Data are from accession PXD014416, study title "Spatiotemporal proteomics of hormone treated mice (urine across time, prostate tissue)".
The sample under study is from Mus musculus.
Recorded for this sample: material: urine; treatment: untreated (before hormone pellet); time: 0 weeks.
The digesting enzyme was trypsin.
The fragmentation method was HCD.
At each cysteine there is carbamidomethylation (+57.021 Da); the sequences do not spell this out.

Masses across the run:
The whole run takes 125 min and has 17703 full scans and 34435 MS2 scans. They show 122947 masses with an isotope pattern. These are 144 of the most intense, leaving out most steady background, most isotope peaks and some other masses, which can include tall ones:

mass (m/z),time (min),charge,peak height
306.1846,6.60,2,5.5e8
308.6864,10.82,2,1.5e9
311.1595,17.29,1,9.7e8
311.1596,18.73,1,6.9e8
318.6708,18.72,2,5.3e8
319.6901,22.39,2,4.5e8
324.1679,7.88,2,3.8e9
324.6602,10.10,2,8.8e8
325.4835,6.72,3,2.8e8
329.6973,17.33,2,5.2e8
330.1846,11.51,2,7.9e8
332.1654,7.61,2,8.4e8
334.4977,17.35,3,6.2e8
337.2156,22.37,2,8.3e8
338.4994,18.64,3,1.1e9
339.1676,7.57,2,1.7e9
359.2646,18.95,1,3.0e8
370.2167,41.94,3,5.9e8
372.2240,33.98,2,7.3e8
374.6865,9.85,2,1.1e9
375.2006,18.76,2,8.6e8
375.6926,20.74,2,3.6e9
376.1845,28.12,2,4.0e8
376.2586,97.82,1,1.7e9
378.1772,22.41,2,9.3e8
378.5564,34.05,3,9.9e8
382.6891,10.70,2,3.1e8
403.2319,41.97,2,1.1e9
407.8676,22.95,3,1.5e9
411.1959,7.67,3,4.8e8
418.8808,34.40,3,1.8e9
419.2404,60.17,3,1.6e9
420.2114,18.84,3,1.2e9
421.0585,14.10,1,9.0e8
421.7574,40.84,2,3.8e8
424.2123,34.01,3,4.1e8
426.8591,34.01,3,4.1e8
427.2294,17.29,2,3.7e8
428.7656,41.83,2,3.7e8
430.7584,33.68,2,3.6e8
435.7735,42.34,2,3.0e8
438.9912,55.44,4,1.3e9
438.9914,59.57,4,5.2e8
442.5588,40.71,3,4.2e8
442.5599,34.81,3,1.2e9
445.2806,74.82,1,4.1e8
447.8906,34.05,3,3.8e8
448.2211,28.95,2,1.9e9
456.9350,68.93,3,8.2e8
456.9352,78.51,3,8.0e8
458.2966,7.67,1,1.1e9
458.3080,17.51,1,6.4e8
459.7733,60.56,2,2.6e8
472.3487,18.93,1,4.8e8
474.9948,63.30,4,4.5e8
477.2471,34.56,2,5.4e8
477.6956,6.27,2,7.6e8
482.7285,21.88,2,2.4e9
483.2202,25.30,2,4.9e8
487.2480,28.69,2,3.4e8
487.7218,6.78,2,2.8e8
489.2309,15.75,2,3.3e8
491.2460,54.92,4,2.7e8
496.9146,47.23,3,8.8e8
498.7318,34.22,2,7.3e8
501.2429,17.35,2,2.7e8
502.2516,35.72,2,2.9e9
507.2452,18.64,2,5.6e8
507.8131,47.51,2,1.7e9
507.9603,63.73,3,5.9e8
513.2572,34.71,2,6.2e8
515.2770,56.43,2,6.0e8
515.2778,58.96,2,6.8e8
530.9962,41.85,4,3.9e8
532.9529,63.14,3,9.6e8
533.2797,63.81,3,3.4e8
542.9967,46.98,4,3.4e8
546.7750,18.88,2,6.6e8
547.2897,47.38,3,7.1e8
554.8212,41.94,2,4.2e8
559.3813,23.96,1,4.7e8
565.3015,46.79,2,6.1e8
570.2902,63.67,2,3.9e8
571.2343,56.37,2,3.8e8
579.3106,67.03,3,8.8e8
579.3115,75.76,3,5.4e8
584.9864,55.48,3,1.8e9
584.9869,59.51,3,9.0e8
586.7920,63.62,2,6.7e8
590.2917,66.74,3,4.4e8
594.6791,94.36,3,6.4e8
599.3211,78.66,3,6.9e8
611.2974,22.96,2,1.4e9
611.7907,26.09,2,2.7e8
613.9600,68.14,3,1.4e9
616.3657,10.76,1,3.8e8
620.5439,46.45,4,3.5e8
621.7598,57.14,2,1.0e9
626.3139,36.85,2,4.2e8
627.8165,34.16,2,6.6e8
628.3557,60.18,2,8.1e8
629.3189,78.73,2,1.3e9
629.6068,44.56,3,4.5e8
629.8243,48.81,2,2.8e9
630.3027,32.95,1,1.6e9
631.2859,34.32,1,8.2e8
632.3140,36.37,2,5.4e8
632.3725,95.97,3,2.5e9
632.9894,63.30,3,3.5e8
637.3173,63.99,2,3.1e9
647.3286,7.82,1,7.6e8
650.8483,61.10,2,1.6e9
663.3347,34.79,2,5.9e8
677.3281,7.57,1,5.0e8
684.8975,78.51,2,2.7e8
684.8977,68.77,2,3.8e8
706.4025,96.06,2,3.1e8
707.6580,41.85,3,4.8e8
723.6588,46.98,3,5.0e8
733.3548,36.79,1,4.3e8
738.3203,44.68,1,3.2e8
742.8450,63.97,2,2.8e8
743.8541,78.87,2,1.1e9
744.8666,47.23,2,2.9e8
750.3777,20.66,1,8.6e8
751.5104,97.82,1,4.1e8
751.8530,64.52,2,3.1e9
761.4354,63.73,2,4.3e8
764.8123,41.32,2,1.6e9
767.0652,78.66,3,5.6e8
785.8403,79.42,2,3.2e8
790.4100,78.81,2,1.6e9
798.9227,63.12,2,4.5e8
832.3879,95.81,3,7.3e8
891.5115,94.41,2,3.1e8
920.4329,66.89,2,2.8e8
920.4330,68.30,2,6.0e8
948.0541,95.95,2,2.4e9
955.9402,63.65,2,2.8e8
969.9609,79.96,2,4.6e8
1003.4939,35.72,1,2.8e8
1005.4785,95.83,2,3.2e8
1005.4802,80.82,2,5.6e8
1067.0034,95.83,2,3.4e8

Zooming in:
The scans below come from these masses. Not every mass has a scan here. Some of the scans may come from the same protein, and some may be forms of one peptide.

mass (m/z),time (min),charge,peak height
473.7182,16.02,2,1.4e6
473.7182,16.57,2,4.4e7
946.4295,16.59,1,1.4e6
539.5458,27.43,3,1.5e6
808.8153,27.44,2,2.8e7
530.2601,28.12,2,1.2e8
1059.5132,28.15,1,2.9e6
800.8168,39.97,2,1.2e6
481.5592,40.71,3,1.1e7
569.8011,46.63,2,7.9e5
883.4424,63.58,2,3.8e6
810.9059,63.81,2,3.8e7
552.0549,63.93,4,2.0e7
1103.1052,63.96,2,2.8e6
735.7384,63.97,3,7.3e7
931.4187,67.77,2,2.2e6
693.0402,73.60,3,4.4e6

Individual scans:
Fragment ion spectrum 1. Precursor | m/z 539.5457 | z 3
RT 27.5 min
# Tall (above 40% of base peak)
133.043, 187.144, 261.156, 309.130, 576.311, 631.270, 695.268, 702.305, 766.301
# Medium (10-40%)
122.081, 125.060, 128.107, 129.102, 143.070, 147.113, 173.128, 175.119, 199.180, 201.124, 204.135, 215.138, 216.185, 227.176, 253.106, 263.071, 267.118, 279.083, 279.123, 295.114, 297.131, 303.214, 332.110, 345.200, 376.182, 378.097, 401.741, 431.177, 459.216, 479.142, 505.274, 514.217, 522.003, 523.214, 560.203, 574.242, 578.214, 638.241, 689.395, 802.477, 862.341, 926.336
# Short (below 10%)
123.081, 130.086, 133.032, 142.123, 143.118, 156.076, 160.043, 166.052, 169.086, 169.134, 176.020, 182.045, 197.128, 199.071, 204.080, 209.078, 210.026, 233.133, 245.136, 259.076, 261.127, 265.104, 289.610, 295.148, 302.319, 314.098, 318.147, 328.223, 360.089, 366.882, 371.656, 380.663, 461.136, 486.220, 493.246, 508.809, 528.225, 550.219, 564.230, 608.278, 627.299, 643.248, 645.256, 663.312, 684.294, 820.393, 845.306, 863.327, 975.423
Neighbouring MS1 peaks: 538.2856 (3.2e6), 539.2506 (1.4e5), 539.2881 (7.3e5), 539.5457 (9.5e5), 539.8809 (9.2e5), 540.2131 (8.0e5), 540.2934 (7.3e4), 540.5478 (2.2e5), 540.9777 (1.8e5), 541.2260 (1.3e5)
Assignments:
147.113 → y1
204.135 → y2
261.156 → y3
376.182 → y4
523.214 → y5
638.241 → y6
695.268 → y7
766.301 → y8
926.336 → y9
201.124 → b2
431.177 → b4
578.214 → b5
129.102 → y1-H2O
130.086 → y1-NH3
459.216 → y5-CH4SO
253.106 → y5-H2O++
631.270 → y7-CH4SO
702.305 → y8-CH4SO
862.341 → y9-CH4SO
975.423 → y10-CH4SO
514.217 → b5-CH4SO
560.203 → b5-H2O
627.299 → b6-CH4SO
173.128 → a2
550.219 → a5
314.098 → internal TDD-H2O
332.110 → internal TDD
378.097 → internal DDM[Oxidation]
479.142 → internal TDDM[Oxidation]
133.043 → imm(C(cam))
Leading candidate: VTDDM[Oxidation]LCAGDM[Oxidation]DGGK - 99%

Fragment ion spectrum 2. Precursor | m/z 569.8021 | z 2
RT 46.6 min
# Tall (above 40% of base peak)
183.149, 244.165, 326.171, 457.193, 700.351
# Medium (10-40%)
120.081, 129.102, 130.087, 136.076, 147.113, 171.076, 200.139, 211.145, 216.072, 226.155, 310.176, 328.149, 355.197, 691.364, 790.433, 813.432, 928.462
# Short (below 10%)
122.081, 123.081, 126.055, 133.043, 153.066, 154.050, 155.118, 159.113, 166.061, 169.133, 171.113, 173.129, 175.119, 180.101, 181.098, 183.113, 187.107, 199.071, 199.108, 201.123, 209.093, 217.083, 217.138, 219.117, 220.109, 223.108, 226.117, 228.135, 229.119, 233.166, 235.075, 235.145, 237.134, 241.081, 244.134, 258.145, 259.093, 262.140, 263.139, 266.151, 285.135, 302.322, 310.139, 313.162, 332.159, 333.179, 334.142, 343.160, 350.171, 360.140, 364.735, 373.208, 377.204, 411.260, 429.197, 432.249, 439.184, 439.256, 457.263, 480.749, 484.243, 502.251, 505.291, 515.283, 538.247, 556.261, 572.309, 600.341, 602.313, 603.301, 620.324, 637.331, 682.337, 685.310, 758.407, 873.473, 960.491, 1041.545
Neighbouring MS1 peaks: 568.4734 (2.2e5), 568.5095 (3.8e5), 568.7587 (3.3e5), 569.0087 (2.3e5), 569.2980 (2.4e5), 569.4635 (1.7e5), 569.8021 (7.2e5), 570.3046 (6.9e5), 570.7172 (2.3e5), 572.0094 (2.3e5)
Assignments:
147.113 → y1
244.165 → y2
373.208 → y3
502.251 → y4
603.301 → y5
700.351 → y6
813.432 → y7
928.462 → y8
1041.545 → y9
211.145 → b2
326.171 → b3
439.256 → b4
129.102 → y1-H2O
130.087 → y1-NH3
226.155 → y2-H2O
355.197 → y3-H2O
484.243 → y4-H2O
682.337 → y6-H2O
183.149 → a2
411.260 → a4
171.113 → internal PT-CO
181.098 → internal PT-H2O
199.108 → internal PT
201.123 → internal ID-CO
229.119 → internal ID
241.081 → internal EE-H2O
259.093 → internal EE
310.139 → internal PTE-H2O
328.149 → internal PTE
360.140 → internal TEE
457.193 → internal PTEE
Leading candidate: PIDLPTEEPK - 99%

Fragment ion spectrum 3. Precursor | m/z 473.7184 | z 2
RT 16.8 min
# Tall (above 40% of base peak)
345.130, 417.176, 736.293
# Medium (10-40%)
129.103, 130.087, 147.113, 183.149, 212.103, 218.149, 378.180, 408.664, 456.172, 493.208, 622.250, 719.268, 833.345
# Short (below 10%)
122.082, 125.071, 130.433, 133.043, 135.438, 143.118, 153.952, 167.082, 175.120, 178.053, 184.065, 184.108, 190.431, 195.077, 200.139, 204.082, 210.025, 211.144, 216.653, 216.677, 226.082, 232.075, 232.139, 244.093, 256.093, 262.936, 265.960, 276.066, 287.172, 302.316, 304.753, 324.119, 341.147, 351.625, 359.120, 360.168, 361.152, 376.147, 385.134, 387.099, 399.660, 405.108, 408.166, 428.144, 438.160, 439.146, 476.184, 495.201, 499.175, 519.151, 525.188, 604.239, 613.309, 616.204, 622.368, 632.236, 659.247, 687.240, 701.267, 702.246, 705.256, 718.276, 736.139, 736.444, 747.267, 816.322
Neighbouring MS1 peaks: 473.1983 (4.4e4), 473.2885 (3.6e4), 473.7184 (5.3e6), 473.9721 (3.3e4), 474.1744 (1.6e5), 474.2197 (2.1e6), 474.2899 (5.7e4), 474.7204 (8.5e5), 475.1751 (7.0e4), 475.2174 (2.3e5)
Assignments:
147.113 → y1
218.149 → y2
378.180 → y3
493.208 → y4
622.250 → y5
736.293 → y6
833.345 → y7
417.176 → y7++
211.144 → b2
129.103 → y1-H2O
130.087 → y1-NH3
200.139 → y2-H2O
360.168 → y3-H2O
361.152 → y3-NH3
476.184 → y4-NH3
604.239 → y5-H2O
718.276 → y6-H2O
719.268 → y6-NH3
816.322 → y7-NH3
408.664 → y7-NH3++
183.149 → a2
184.108 → internal PN-CO
204.082 → internal CA-CO
212.103 → internal PN
226.082 → internal NE-H2O
232.075 → internal CA
244.093 → internal NE
276.066 → internal DC
341.147 → internal PNE
359.120 → internal NED
387.099 → internal EDC-H2O
405.108 → internal EDC
456.172 → internal PNED
519.151 → internal NEDC
616.204 → internal PNEDC
687.240 → internal PNEDCA
133.043 → imm(C(cam))
Leading candidate: LPNEDCAK - 99%

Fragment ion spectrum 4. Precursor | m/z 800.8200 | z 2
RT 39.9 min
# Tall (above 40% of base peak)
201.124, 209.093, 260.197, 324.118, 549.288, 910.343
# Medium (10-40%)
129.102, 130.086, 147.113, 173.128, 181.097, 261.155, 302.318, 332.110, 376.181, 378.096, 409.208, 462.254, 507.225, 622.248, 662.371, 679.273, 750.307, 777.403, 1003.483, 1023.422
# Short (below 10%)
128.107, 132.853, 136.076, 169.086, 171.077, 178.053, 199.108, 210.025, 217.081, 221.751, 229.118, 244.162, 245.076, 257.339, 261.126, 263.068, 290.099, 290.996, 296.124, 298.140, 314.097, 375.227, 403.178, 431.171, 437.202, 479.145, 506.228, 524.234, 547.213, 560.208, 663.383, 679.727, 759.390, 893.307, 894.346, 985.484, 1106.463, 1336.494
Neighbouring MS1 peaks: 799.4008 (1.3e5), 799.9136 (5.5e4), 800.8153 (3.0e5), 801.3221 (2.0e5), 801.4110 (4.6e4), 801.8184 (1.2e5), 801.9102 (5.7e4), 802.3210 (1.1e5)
Relative to scan 1, this peptide measures about 15.99 Da lighter. Shared peaks include scan 1's b2, b4, y1, y3 and y4. Moved by the same mass: that scan's y5 to 507.225, y6 to 622.248, y7 to 679.273, y8 to 750.307, y9 to 910.343.
Assignments:
147.113 → y1
261.155 → y3
376.181 → y4
507.225 → y5
622.248 → y6
679.273 → y7
750.307 → y8
910.343 → y9
1023.422 → y10
201.124 → b2
431.171 → b4
129.102 → y1-H2O
130.086 → y1-NH3
893.307 → y9-NH3
1106.463 → y11-CH4SO
298.140 → b3-H2O
560.208 → b5-H2O
173.128 → a2
314.097 → internal TDD-H2O
332.110 → internal TDD
378.096 → internal DDM[Oxidation]
479.145 → internal TDDM[Oxidation]
Leading candidate: VTDDM[Oxidation]LCAGDMDGGK - 99%

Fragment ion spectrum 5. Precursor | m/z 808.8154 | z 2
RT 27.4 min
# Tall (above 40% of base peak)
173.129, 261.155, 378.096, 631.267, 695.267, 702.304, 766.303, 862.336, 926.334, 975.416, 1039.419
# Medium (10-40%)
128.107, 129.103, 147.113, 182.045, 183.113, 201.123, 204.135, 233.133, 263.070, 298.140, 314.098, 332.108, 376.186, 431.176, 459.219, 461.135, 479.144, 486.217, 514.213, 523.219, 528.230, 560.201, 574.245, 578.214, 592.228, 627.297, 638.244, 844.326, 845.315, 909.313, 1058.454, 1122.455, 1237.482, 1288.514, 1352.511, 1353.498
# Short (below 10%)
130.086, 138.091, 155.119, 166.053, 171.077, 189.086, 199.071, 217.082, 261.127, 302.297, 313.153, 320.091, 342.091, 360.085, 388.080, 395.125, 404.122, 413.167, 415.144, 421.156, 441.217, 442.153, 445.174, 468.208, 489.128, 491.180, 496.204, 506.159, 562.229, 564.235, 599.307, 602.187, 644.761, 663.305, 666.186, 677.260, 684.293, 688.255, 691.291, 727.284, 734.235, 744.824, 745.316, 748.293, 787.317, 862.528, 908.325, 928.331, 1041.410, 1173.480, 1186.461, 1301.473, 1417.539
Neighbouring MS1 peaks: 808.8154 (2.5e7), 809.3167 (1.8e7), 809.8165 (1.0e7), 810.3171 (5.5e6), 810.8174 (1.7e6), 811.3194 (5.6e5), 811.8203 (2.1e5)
Same neutral mass as scan 1, in a different charge state and at about the same time. Recurring here: scan 1's y2, y3, y4, y5, y6, y7, y8 and y9.
Assignments:
147.113 → y1
204.135 → y2
261.155 → y3
376.186 → y4
523.219 → y5
638.244 → y6
695.267 → y7
766.303 → y8
926.334 → y9
1039.419 → y10
1186.461 → y11
1301.473 → y12
201.123 → b2
431.176 → b4
578.214 → b5
691.291 → b6
129.103 → y1-H2O
130.086 → y1-NH3
459.219 → y5-CH4SO
574.245 → y6-CH4SO
631.267 → y7-CH4SO
677.260 → y7-H2O
702.304 → y8-CH4SO
748.293 → y8-H2O
862.336 → y9-CH4SO
908.325 → y9-H2O
909.313 → y9-NH3
975.416 → y10-CH4SO
1122.455 → y11-CH4SO
1237.482 → y12-CH4SO
1352.511 → y13-CH4SO
183.113 → b2-H2O
298.140 → b3-H2O
413.167 → b4-H2O
514.213 → b5-CH4SO
560.201 → b5-H2O
627.297 → b6-CH4SO
173.129 → a2
663.305 → a6
189.086 → internal TD-CO
199.071 → internal TD-H2O
217.082 → internal TD
233.133 → internal M[Oxidation]L-CO
261.127 → internal M[Oxidation]L
263.070 → internal DM[Oxidation]
314.098 → internal TDD-H2O
320.091 → internal GDM[Oxidation]
332.108 → internal TDD
378.096 → internal DDM[Oxidation]
404.122 → internal CAGD
421.156 → internal M[Oxidation]LC
479.144 → internal TDDM[Oxidation]
491.180 → internal DDM[Oxidation]L
Leading candidate: VTDDM[Oxidation]LCAGDM[Oxidation]DGGK - 99%

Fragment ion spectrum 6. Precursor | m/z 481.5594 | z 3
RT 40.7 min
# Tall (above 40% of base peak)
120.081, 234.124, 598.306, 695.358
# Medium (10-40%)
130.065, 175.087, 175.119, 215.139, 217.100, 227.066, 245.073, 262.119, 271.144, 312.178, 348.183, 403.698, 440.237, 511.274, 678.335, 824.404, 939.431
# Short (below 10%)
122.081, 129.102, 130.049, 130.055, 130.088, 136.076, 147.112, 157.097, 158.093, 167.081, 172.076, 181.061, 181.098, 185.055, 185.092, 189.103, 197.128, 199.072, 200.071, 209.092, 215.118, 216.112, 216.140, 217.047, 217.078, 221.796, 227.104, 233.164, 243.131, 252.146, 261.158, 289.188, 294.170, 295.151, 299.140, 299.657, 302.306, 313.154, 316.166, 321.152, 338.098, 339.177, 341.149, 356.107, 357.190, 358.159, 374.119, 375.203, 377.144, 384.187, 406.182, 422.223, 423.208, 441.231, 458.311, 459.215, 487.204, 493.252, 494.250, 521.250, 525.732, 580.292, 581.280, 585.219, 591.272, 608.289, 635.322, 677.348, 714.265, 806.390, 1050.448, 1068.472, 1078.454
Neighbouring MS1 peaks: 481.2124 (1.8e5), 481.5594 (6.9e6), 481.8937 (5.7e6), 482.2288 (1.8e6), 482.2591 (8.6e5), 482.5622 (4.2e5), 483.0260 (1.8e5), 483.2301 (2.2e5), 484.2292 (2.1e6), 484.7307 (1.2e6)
Assignments:
175.119 → y1
312.178 → y2
440.237 → y3
511.274 → y4
598.306 → y5
299.657 → y5++
695.358 → y6
348.183 → y6++
824.404 → y7
939.431 → y8
1068.472 → y9
262.119 → b2
375.203 → b3
158.093 → y1-NH3
294.170 → y2-H2O
295.151 → y2-NH3
422.223 → y3-H2O
423.208 → y3-NH3
494.250 → y4-NH3
580.292 → y5-H2O
581.280 → y5-NH3
677.348 → y6-H2O
678.335 → y6-NH3
339.177 → y6-H2O++
806.390 → y7-H2O
403.698 → y7-H2O++
525.732 → y9-H2O++
357.190 → b3-H2O
234.124 → a2
157.097 → internal PS-CO
167.081 → internal PS-H2O
185.092 → internal PS
209.092 → internal EP-H2O
227.104 → internal EP
233.164 → internal FL-CO
261.158 → internal FL
356.107 → internal EDE-H2O
358.159 → internal LED
374.119 → internal EDE
384.187 → internal PSAQ
487.204 → internal LEDE
521.250 → internal PSAQH
120.081 → imm(F)
Leading candidate: NFLEDEPSAQHR - 99%

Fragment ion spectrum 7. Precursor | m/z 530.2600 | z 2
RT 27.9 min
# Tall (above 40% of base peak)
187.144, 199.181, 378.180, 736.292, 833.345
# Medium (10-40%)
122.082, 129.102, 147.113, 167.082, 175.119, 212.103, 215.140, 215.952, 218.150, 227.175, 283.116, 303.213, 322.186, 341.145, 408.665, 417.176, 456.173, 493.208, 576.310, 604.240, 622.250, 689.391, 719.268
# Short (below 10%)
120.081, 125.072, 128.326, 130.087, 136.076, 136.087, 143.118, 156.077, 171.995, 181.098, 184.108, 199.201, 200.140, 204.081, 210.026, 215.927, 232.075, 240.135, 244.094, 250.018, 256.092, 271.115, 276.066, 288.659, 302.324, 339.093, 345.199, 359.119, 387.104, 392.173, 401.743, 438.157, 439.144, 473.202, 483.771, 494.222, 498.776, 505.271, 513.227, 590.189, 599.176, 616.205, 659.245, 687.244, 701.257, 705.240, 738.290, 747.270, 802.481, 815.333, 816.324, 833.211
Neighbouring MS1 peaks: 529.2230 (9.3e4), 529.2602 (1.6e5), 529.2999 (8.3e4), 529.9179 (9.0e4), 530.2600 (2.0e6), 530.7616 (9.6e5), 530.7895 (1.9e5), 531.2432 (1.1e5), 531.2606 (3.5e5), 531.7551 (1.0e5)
Compared with scan 3, the neutral mass is about 113.08 Da heavier. Recurring here: scan 3's y1, y2, y3, y4, y5, y6, y7 and y7++.
Assignments:
147.113 → y1
218.150 → y2
378.180 → y3
493.208 → y4
622.250 → y5
736.292 → y6
833.345 → y7
417.176 → y7++
227.175 → b2
129.102 → y1-H2O
130.087 → y1-NH3
200.140 → y2-H2O
604.240 → y5-H2O
719.268 → y6-NH3
815.333 → y7-H2O
816.324 → y7-NH3
408.665 → y7-NH3++
199.181 → a2
184.108 → internal PN-CO
204.081 → internal CA-CO
212.103 → internal PN
232.075 → internal CA
244.094 → internal NE
276.066 → internal DC
341.145 → internal PNE
359.119 → internal NED
456.173 → internal PNED
616.205 → internal PNEDC
687.244 → internal PNEDCA
Leading candidate: LLPNEDCAK - 99%

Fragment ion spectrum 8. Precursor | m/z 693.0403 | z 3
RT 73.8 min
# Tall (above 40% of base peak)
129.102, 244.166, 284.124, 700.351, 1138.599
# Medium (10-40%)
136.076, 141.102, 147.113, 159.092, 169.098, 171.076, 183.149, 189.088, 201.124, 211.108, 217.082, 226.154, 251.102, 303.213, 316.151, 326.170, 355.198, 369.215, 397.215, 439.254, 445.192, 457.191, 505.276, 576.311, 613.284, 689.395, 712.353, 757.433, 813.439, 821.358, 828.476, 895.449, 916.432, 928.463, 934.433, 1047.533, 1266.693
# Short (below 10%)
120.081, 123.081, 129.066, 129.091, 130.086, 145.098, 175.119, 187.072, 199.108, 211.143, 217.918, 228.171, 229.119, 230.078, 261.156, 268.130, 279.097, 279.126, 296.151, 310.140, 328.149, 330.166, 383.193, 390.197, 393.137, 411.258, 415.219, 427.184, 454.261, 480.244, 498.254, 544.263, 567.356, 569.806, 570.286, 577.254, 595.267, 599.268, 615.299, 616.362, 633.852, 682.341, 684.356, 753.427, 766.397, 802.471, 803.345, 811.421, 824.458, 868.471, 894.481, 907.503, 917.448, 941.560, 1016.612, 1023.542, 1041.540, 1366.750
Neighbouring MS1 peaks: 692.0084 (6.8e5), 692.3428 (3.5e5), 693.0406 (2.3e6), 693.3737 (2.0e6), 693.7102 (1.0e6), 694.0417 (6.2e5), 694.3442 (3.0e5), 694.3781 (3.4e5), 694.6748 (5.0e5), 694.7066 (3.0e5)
Compared with scan 2, this peptide measures about 938.51 Da heavier. The peaks in common include scan 2's y1, y2, y6, y7, y8 and y9.
Assignments:
147.113 → y1
244.166 → y2
700.351 → y6
813.439 → y7
928.463 → y8
1041.540 → y9
1138.599 → y10
569.806 → y10++
1266.693 → y11
633.852 → y11++
169.098 → b2
284.124 → b3
498.254 → b5
613.284 → b6
712.353 → b7
811.421 → b8
129.102 → y1-H2O
130.086 → y1-NH3
226.154 → y2-H2O
355.198 → y3-H2O
682.341 → y6-H2O
1023.542 → y9-H2O
480.244 → b5-H2O
595.267 → b6-H2O
141.102 → a2
684.356 → a7
183.149 → internal PI-CO
187.072 → internal AD
189.088 → internal TD-CO
199.108 → internal PT
201.124 → internal DI-CO
211.143 → internal PI
217.082 → internal TD
228.171 → internal VK
229.119 → internal DI
310.140 → internal PTE-H2O
316.151 → internal TDV
326.170 → internal PID
328.149 → internal PTE
330.166 → internal DIT
415.219 → internal TDVV
439.254 → internal PIDL
445.192 → internal DITD
457.191 → internal PTEE
Leading candidate: PADITDVVKPIDLPTEEPK - 99%

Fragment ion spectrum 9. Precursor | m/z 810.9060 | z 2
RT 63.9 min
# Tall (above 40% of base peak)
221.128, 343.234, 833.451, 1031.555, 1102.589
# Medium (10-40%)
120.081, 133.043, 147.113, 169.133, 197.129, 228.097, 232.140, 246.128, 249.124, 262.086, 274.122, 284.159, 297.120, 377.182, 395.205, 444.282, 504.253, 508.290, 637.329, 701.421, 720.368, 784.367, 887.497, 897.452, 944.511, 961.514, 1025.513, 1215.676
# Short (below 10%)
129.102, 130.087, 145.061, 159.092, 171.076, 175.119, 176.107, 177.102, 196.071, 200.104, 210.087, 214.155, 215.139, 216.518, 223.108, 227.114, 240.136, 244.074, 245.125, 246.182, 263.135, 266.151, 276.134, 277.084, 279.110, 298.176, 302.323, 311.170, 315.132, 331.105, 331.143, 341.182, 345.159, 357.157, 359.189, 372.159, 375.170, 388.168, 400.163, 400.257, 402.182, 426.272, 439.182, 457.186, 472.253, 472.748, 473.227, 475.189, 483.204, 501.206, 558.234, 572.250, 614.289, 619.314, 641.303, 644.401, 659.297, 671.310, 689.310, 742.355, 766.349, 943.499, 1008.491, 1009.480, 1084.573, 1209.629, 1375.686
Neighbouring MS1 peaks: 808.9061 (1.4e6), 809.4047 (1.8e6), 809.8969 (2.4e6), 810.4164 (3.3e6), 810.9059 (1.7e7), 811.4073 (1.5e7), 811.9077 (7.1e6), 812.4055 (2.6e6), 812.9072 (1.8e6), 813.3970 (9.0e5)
Assignments:
147.113 → y1
246.182 → y2
343.234 → y3
444.282 → y4
644.401 → y6
701.421 → y7
887.497 → y8
944.511 → y9
1031.555 → y10
1102.589 → y11
1215.676 → y12
1375.686 → y13
145.061 → b2
129.102 → y1-H2O
130.087 → y1-NH3
426.272 → y4-H2O
1084.573 → y11-H2O
228.097 → b3-H2O
501.206 → b5-H2O
572.250 → b6-H2O
298.176 → internal TPV
331.143 → internal SGW
345.159 → internal CLA
357.157 → internal TCL-H2O
375.170 → internal TCL
133.043 → imm(C(cam))
159.092 → imm(W)
Leading candidate: GSTCLASGWGSITPVK - 99%

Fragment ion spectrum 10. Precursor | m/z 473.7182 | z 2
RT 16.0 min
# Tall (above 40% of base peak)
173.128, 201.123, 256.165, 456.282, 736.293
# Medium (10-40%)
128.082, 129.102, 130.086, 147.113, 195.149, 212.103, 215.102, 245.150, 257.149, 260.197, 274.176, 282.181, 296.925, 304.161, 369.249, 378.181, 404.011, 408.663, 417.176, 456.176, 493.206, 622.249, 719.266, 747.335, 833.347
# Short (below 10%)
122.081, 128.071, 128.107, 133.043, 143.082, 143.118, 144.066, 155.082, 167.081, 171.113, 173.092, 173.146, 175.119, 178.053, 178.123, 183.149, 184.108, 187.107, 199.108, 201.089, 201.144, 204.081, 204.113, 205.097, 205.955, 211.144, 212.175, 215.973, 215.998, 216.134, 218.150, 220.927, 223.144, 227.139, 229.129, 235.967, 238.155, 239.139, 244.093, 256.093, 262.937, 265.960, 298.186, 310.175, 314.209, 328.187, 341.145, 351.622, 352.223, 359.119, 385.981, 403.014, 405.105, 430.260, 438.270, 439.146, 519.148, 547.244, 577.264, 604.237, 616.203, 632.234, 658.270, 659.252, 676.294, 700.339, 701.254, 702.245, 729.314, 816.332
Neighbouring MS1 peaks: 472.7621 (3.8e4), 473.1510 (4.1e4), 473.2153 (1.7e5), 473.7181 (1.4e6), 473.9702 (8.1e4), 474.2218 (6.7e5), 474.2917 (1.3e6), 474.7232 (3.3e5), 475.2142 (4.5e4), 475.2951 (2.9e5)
Same precursor as scan 3. Shared peaks include that scan's y1, y2, y3, y4, y5, y6, y7 and y7++.
Assignments:
147.113 → y1
218.150 → y2
378.181 → y3
493.206 → y4
622.249 → y5
736.293 → y6
833.347 → y7
417.176 → y7++
211.144 → b2
129.102 → y1-H2O
130.086 → y1-NH3
201.123 → y2-NH3
604.237 → y5-H2O
719.266 → y6-NH3
408.663 → y7-NH3++
183.149 → a2
341.145 → internal PNE
359.119 → internal NED
405.105 → internal EDC
456.176 → internal PNED
519.148 → internal NEDC
616.203 → internal PNEDC
133.043 → imm(C(cam))
Leading candidate: LPNEDCAK - 99%

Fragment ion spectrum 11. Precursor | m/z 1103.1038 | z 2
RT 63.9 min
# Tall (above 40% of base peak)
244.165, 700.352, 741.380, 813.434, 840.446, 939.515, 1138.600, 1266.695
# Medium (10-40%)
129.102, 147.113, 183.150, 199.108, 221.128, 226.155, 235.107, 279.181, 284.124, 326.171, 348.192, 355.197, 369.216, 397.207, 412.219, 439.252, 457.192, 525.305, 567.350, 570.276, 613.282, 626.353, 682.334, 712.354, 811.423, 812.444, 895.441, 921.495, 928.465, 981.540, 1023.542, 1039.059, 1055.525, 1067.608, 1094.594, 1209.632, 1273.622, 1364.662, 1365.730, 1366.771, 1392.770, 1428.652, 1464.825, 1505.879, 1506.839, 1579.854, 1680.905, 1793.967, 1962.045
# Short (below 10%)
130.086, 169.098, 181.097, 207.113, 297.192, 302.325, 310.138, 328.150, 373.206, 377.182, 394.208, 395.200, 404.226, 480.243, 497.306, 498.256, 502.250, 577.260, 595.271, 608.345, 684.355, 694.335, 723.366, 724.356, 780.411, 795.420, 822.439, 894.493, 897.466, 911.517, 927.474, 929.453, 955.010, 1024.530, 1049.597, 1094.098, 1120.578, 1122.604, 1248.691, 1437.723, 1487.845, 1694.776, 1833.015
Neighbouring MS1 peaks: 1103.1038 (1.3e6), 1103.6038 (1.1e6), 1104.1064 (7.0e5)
Against scan 8, this peptide measures about 128.09 Da heavier. Recurring here: that scan's y1, y2, y6, y7, y8, y10 and y11. Shifted by that mass: scan 8's b2 to 297.192 (b3 here), b3 to 412.219 (b4 here), b5 to 626.353 (b6 here), b6 to 741.380 (b7 here), b7 to 840.446 (b8 here).
Assignments:
147.113 → y1
244.165 → y2
373.206 → y3
502.250 → y4
700.352 → y6
813.434 → y7
928.465 → y8
1138.600 → y10
1266.695 → y11
1464.825 → y13
1579.854 → y14
1680.905 → y15
955.010 → y17++
1039.059 → y19++
226.155 → b2
297.192 → b3
412.219 → b4
525.305 → b5
626.353 → b6
741.380 → b7
840.446 → b8
939.515 → b9
1067.608 → b10
1392.770 → b13
1833.015 → b17
1962.045 → b18
129.102 → y1-H2O
130.086 → y1-NH3
355.197 → y3-H2O
682.334 → y6-H2O
795.420 → y7-H2O
1023.542 → y9-H2O
1024.530 → y9-NH3
1120.578 → y10-H2O
1248.691 → y11-H2O
279.181 → b3-H2O
394.208 → b4-H2O
608.345 → b6-H2O
723.366 → b7-H2O
724.356 → b7-NH3
822.439 → b8-H2O
921.495 → b9-H2O
1049.597 → b10-H2O
1487.845 → b14-H2O
497.306 → a5
911.517 → a9
1094.098 → prec-H2O++
1094.594 → prec-NH3++
169.098 → internal PA
181.097 → internal PT-H2O
199.108 → internal PT
284.124 → internal PAD
310.138 → internal PTE-H2O
326.171 → internal PID
328.150 → internal PTE
397.207 → internal PADI
439.252 → internal PIDL
457.192 → internal PTEE
498.256 → internal PADIT
613.282 → internal PADITD
Leading candidate: KPADITDVVKPIDLPTEEPK - 99%
Probably mixed in: AYLVSNEPM[Oxidation]EGAFNYVQTR, charge 2, m/z 1103.02; its peaks: b2 235.107, b3 348.192, y3 404.226, y7 927.474, y9 1055.525, y12 1428.652

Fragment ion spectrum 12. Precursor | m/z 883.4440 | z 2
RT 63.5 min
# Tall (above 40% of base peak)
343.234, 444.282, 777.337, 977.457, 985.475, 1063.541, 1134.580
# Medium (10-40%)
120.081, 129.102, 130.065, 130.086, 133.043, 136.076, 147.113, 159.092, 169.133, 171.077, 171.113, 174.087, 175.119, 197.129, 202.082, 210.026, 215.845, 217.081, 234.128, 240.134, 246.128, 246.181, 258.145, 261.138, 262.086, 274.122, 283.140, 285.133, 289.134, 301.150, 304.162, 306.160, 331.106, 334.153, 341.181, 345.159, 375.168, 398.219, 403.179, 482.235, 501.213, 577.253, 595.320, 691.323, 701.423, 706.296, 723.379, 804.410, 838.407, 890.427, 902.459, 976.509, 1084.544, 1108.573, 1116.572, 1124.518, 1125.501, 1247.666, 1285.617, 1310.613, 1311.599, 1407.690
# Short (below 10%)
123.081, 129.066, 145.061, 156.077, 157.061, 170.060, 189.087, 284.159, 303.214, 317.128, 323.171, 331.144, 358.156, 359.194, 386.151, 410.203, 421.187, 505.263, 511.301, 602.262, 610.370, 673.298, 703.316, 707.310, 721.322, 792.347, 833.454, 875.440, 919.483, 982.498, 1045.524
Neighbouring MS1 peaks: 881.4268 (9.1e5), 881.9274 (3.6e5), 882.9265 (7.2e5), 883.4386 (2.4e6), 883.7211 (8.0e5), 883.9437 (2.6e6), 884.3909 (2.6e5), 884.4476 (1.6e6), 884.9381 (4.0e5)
Against scan 9, the neutral mass is about 145.08 Da heavier. The peaks in common include that scan's y1, y2, y3, y4 and y7. Shifted by that mass: scan 9's y11 to 1247.666 (y12 here).
Assignments:
147.113 → y1
246.181 → y2
343.234 → y3
444.282 → y4
701.423 → y7
919.483 → y8
976.509 → y9
1063.541 → y10
1134.580 → y11
1247.666 → y12
1407.690 → y13
171.113 → b2
258.145 → b3
359.194 → b4
129.102 → y1-H2O
130.086 → y1-NH3
902.459 → y8-NH3
1045.524 → y10-H2O
1116.572 → y11-H2O
240.134 → b3-H2O
341.181 → b4-H2O
501.213 → b5-H2O
345.159 → internal CLA
375.168 → internal TCL
133.043 → imm(C(cam))
159.092 → imm(W)
Leading candidate: LGSTCLASGW[Dioxidation]GSITPVK - 90%

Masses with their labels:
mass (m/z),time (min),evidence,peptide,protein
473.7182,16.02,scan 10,LPNEDCAK,Klk1 (or a close relative)
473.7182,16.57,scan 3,LPNEDCAK,Klk1 (or a close relative)
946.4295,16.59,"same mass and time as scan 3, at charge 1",LPNEDCAK,Klk1 (or a close relative)
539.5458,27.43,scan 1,VTDDM[Oxidation]LCAGDM[Oxidation]DGGK,Klk1
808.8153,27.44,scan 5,VTDDM[Oxidation]LCAGDM[Oxidation]DGGK,Klk1
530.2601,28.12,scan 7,LLPNEDCAK,Klk1 (or a close relative)
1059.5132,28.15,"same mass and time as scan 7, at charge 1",LLPNEDCAK,Klk1 (or a close relative)
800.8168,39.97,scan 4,VTDDM[Oxidation]LCAGDMDGGK,Klk1
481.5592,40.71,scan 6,NFLEDEPSAQHR,Klk1
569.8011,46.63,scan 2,PIDLPTEEPK,Klk1 (or a close relative)
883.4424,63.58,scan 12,LGSTCLASGW[Dioxidation]GSITPVK,Klk1
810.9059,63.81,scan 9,GSTCLASGWGSITPVK,Klk1
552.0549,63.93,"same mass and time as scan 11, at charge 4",KPADITDVVKPIDLPTEEPK,Klk1 (or a close relative)
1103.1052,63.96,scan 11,KPADITDVVKPIDLPTEEPK,Klk1 (or a close relative)
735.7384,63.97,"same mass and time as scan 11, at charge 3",KPADITDVVKPIDLPTEEPK,Klk1 (or a close relative)
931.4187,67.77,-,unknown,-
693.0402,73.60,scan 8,PADITDVVKPIDLPTEEPK,Klk1 (or a close relative)

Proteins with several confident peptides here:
- Scans 1, 2, 3, 4, 5, 6, 7, 8, 9, 10, 11 and 12: 9 peptides of Kallikrein-1 (Klk1, P15947). These scans cover residues 79-90, 128-164, 178-186 and 192-206 of its 261 residues. 5 of the peptides could also come from a close relative.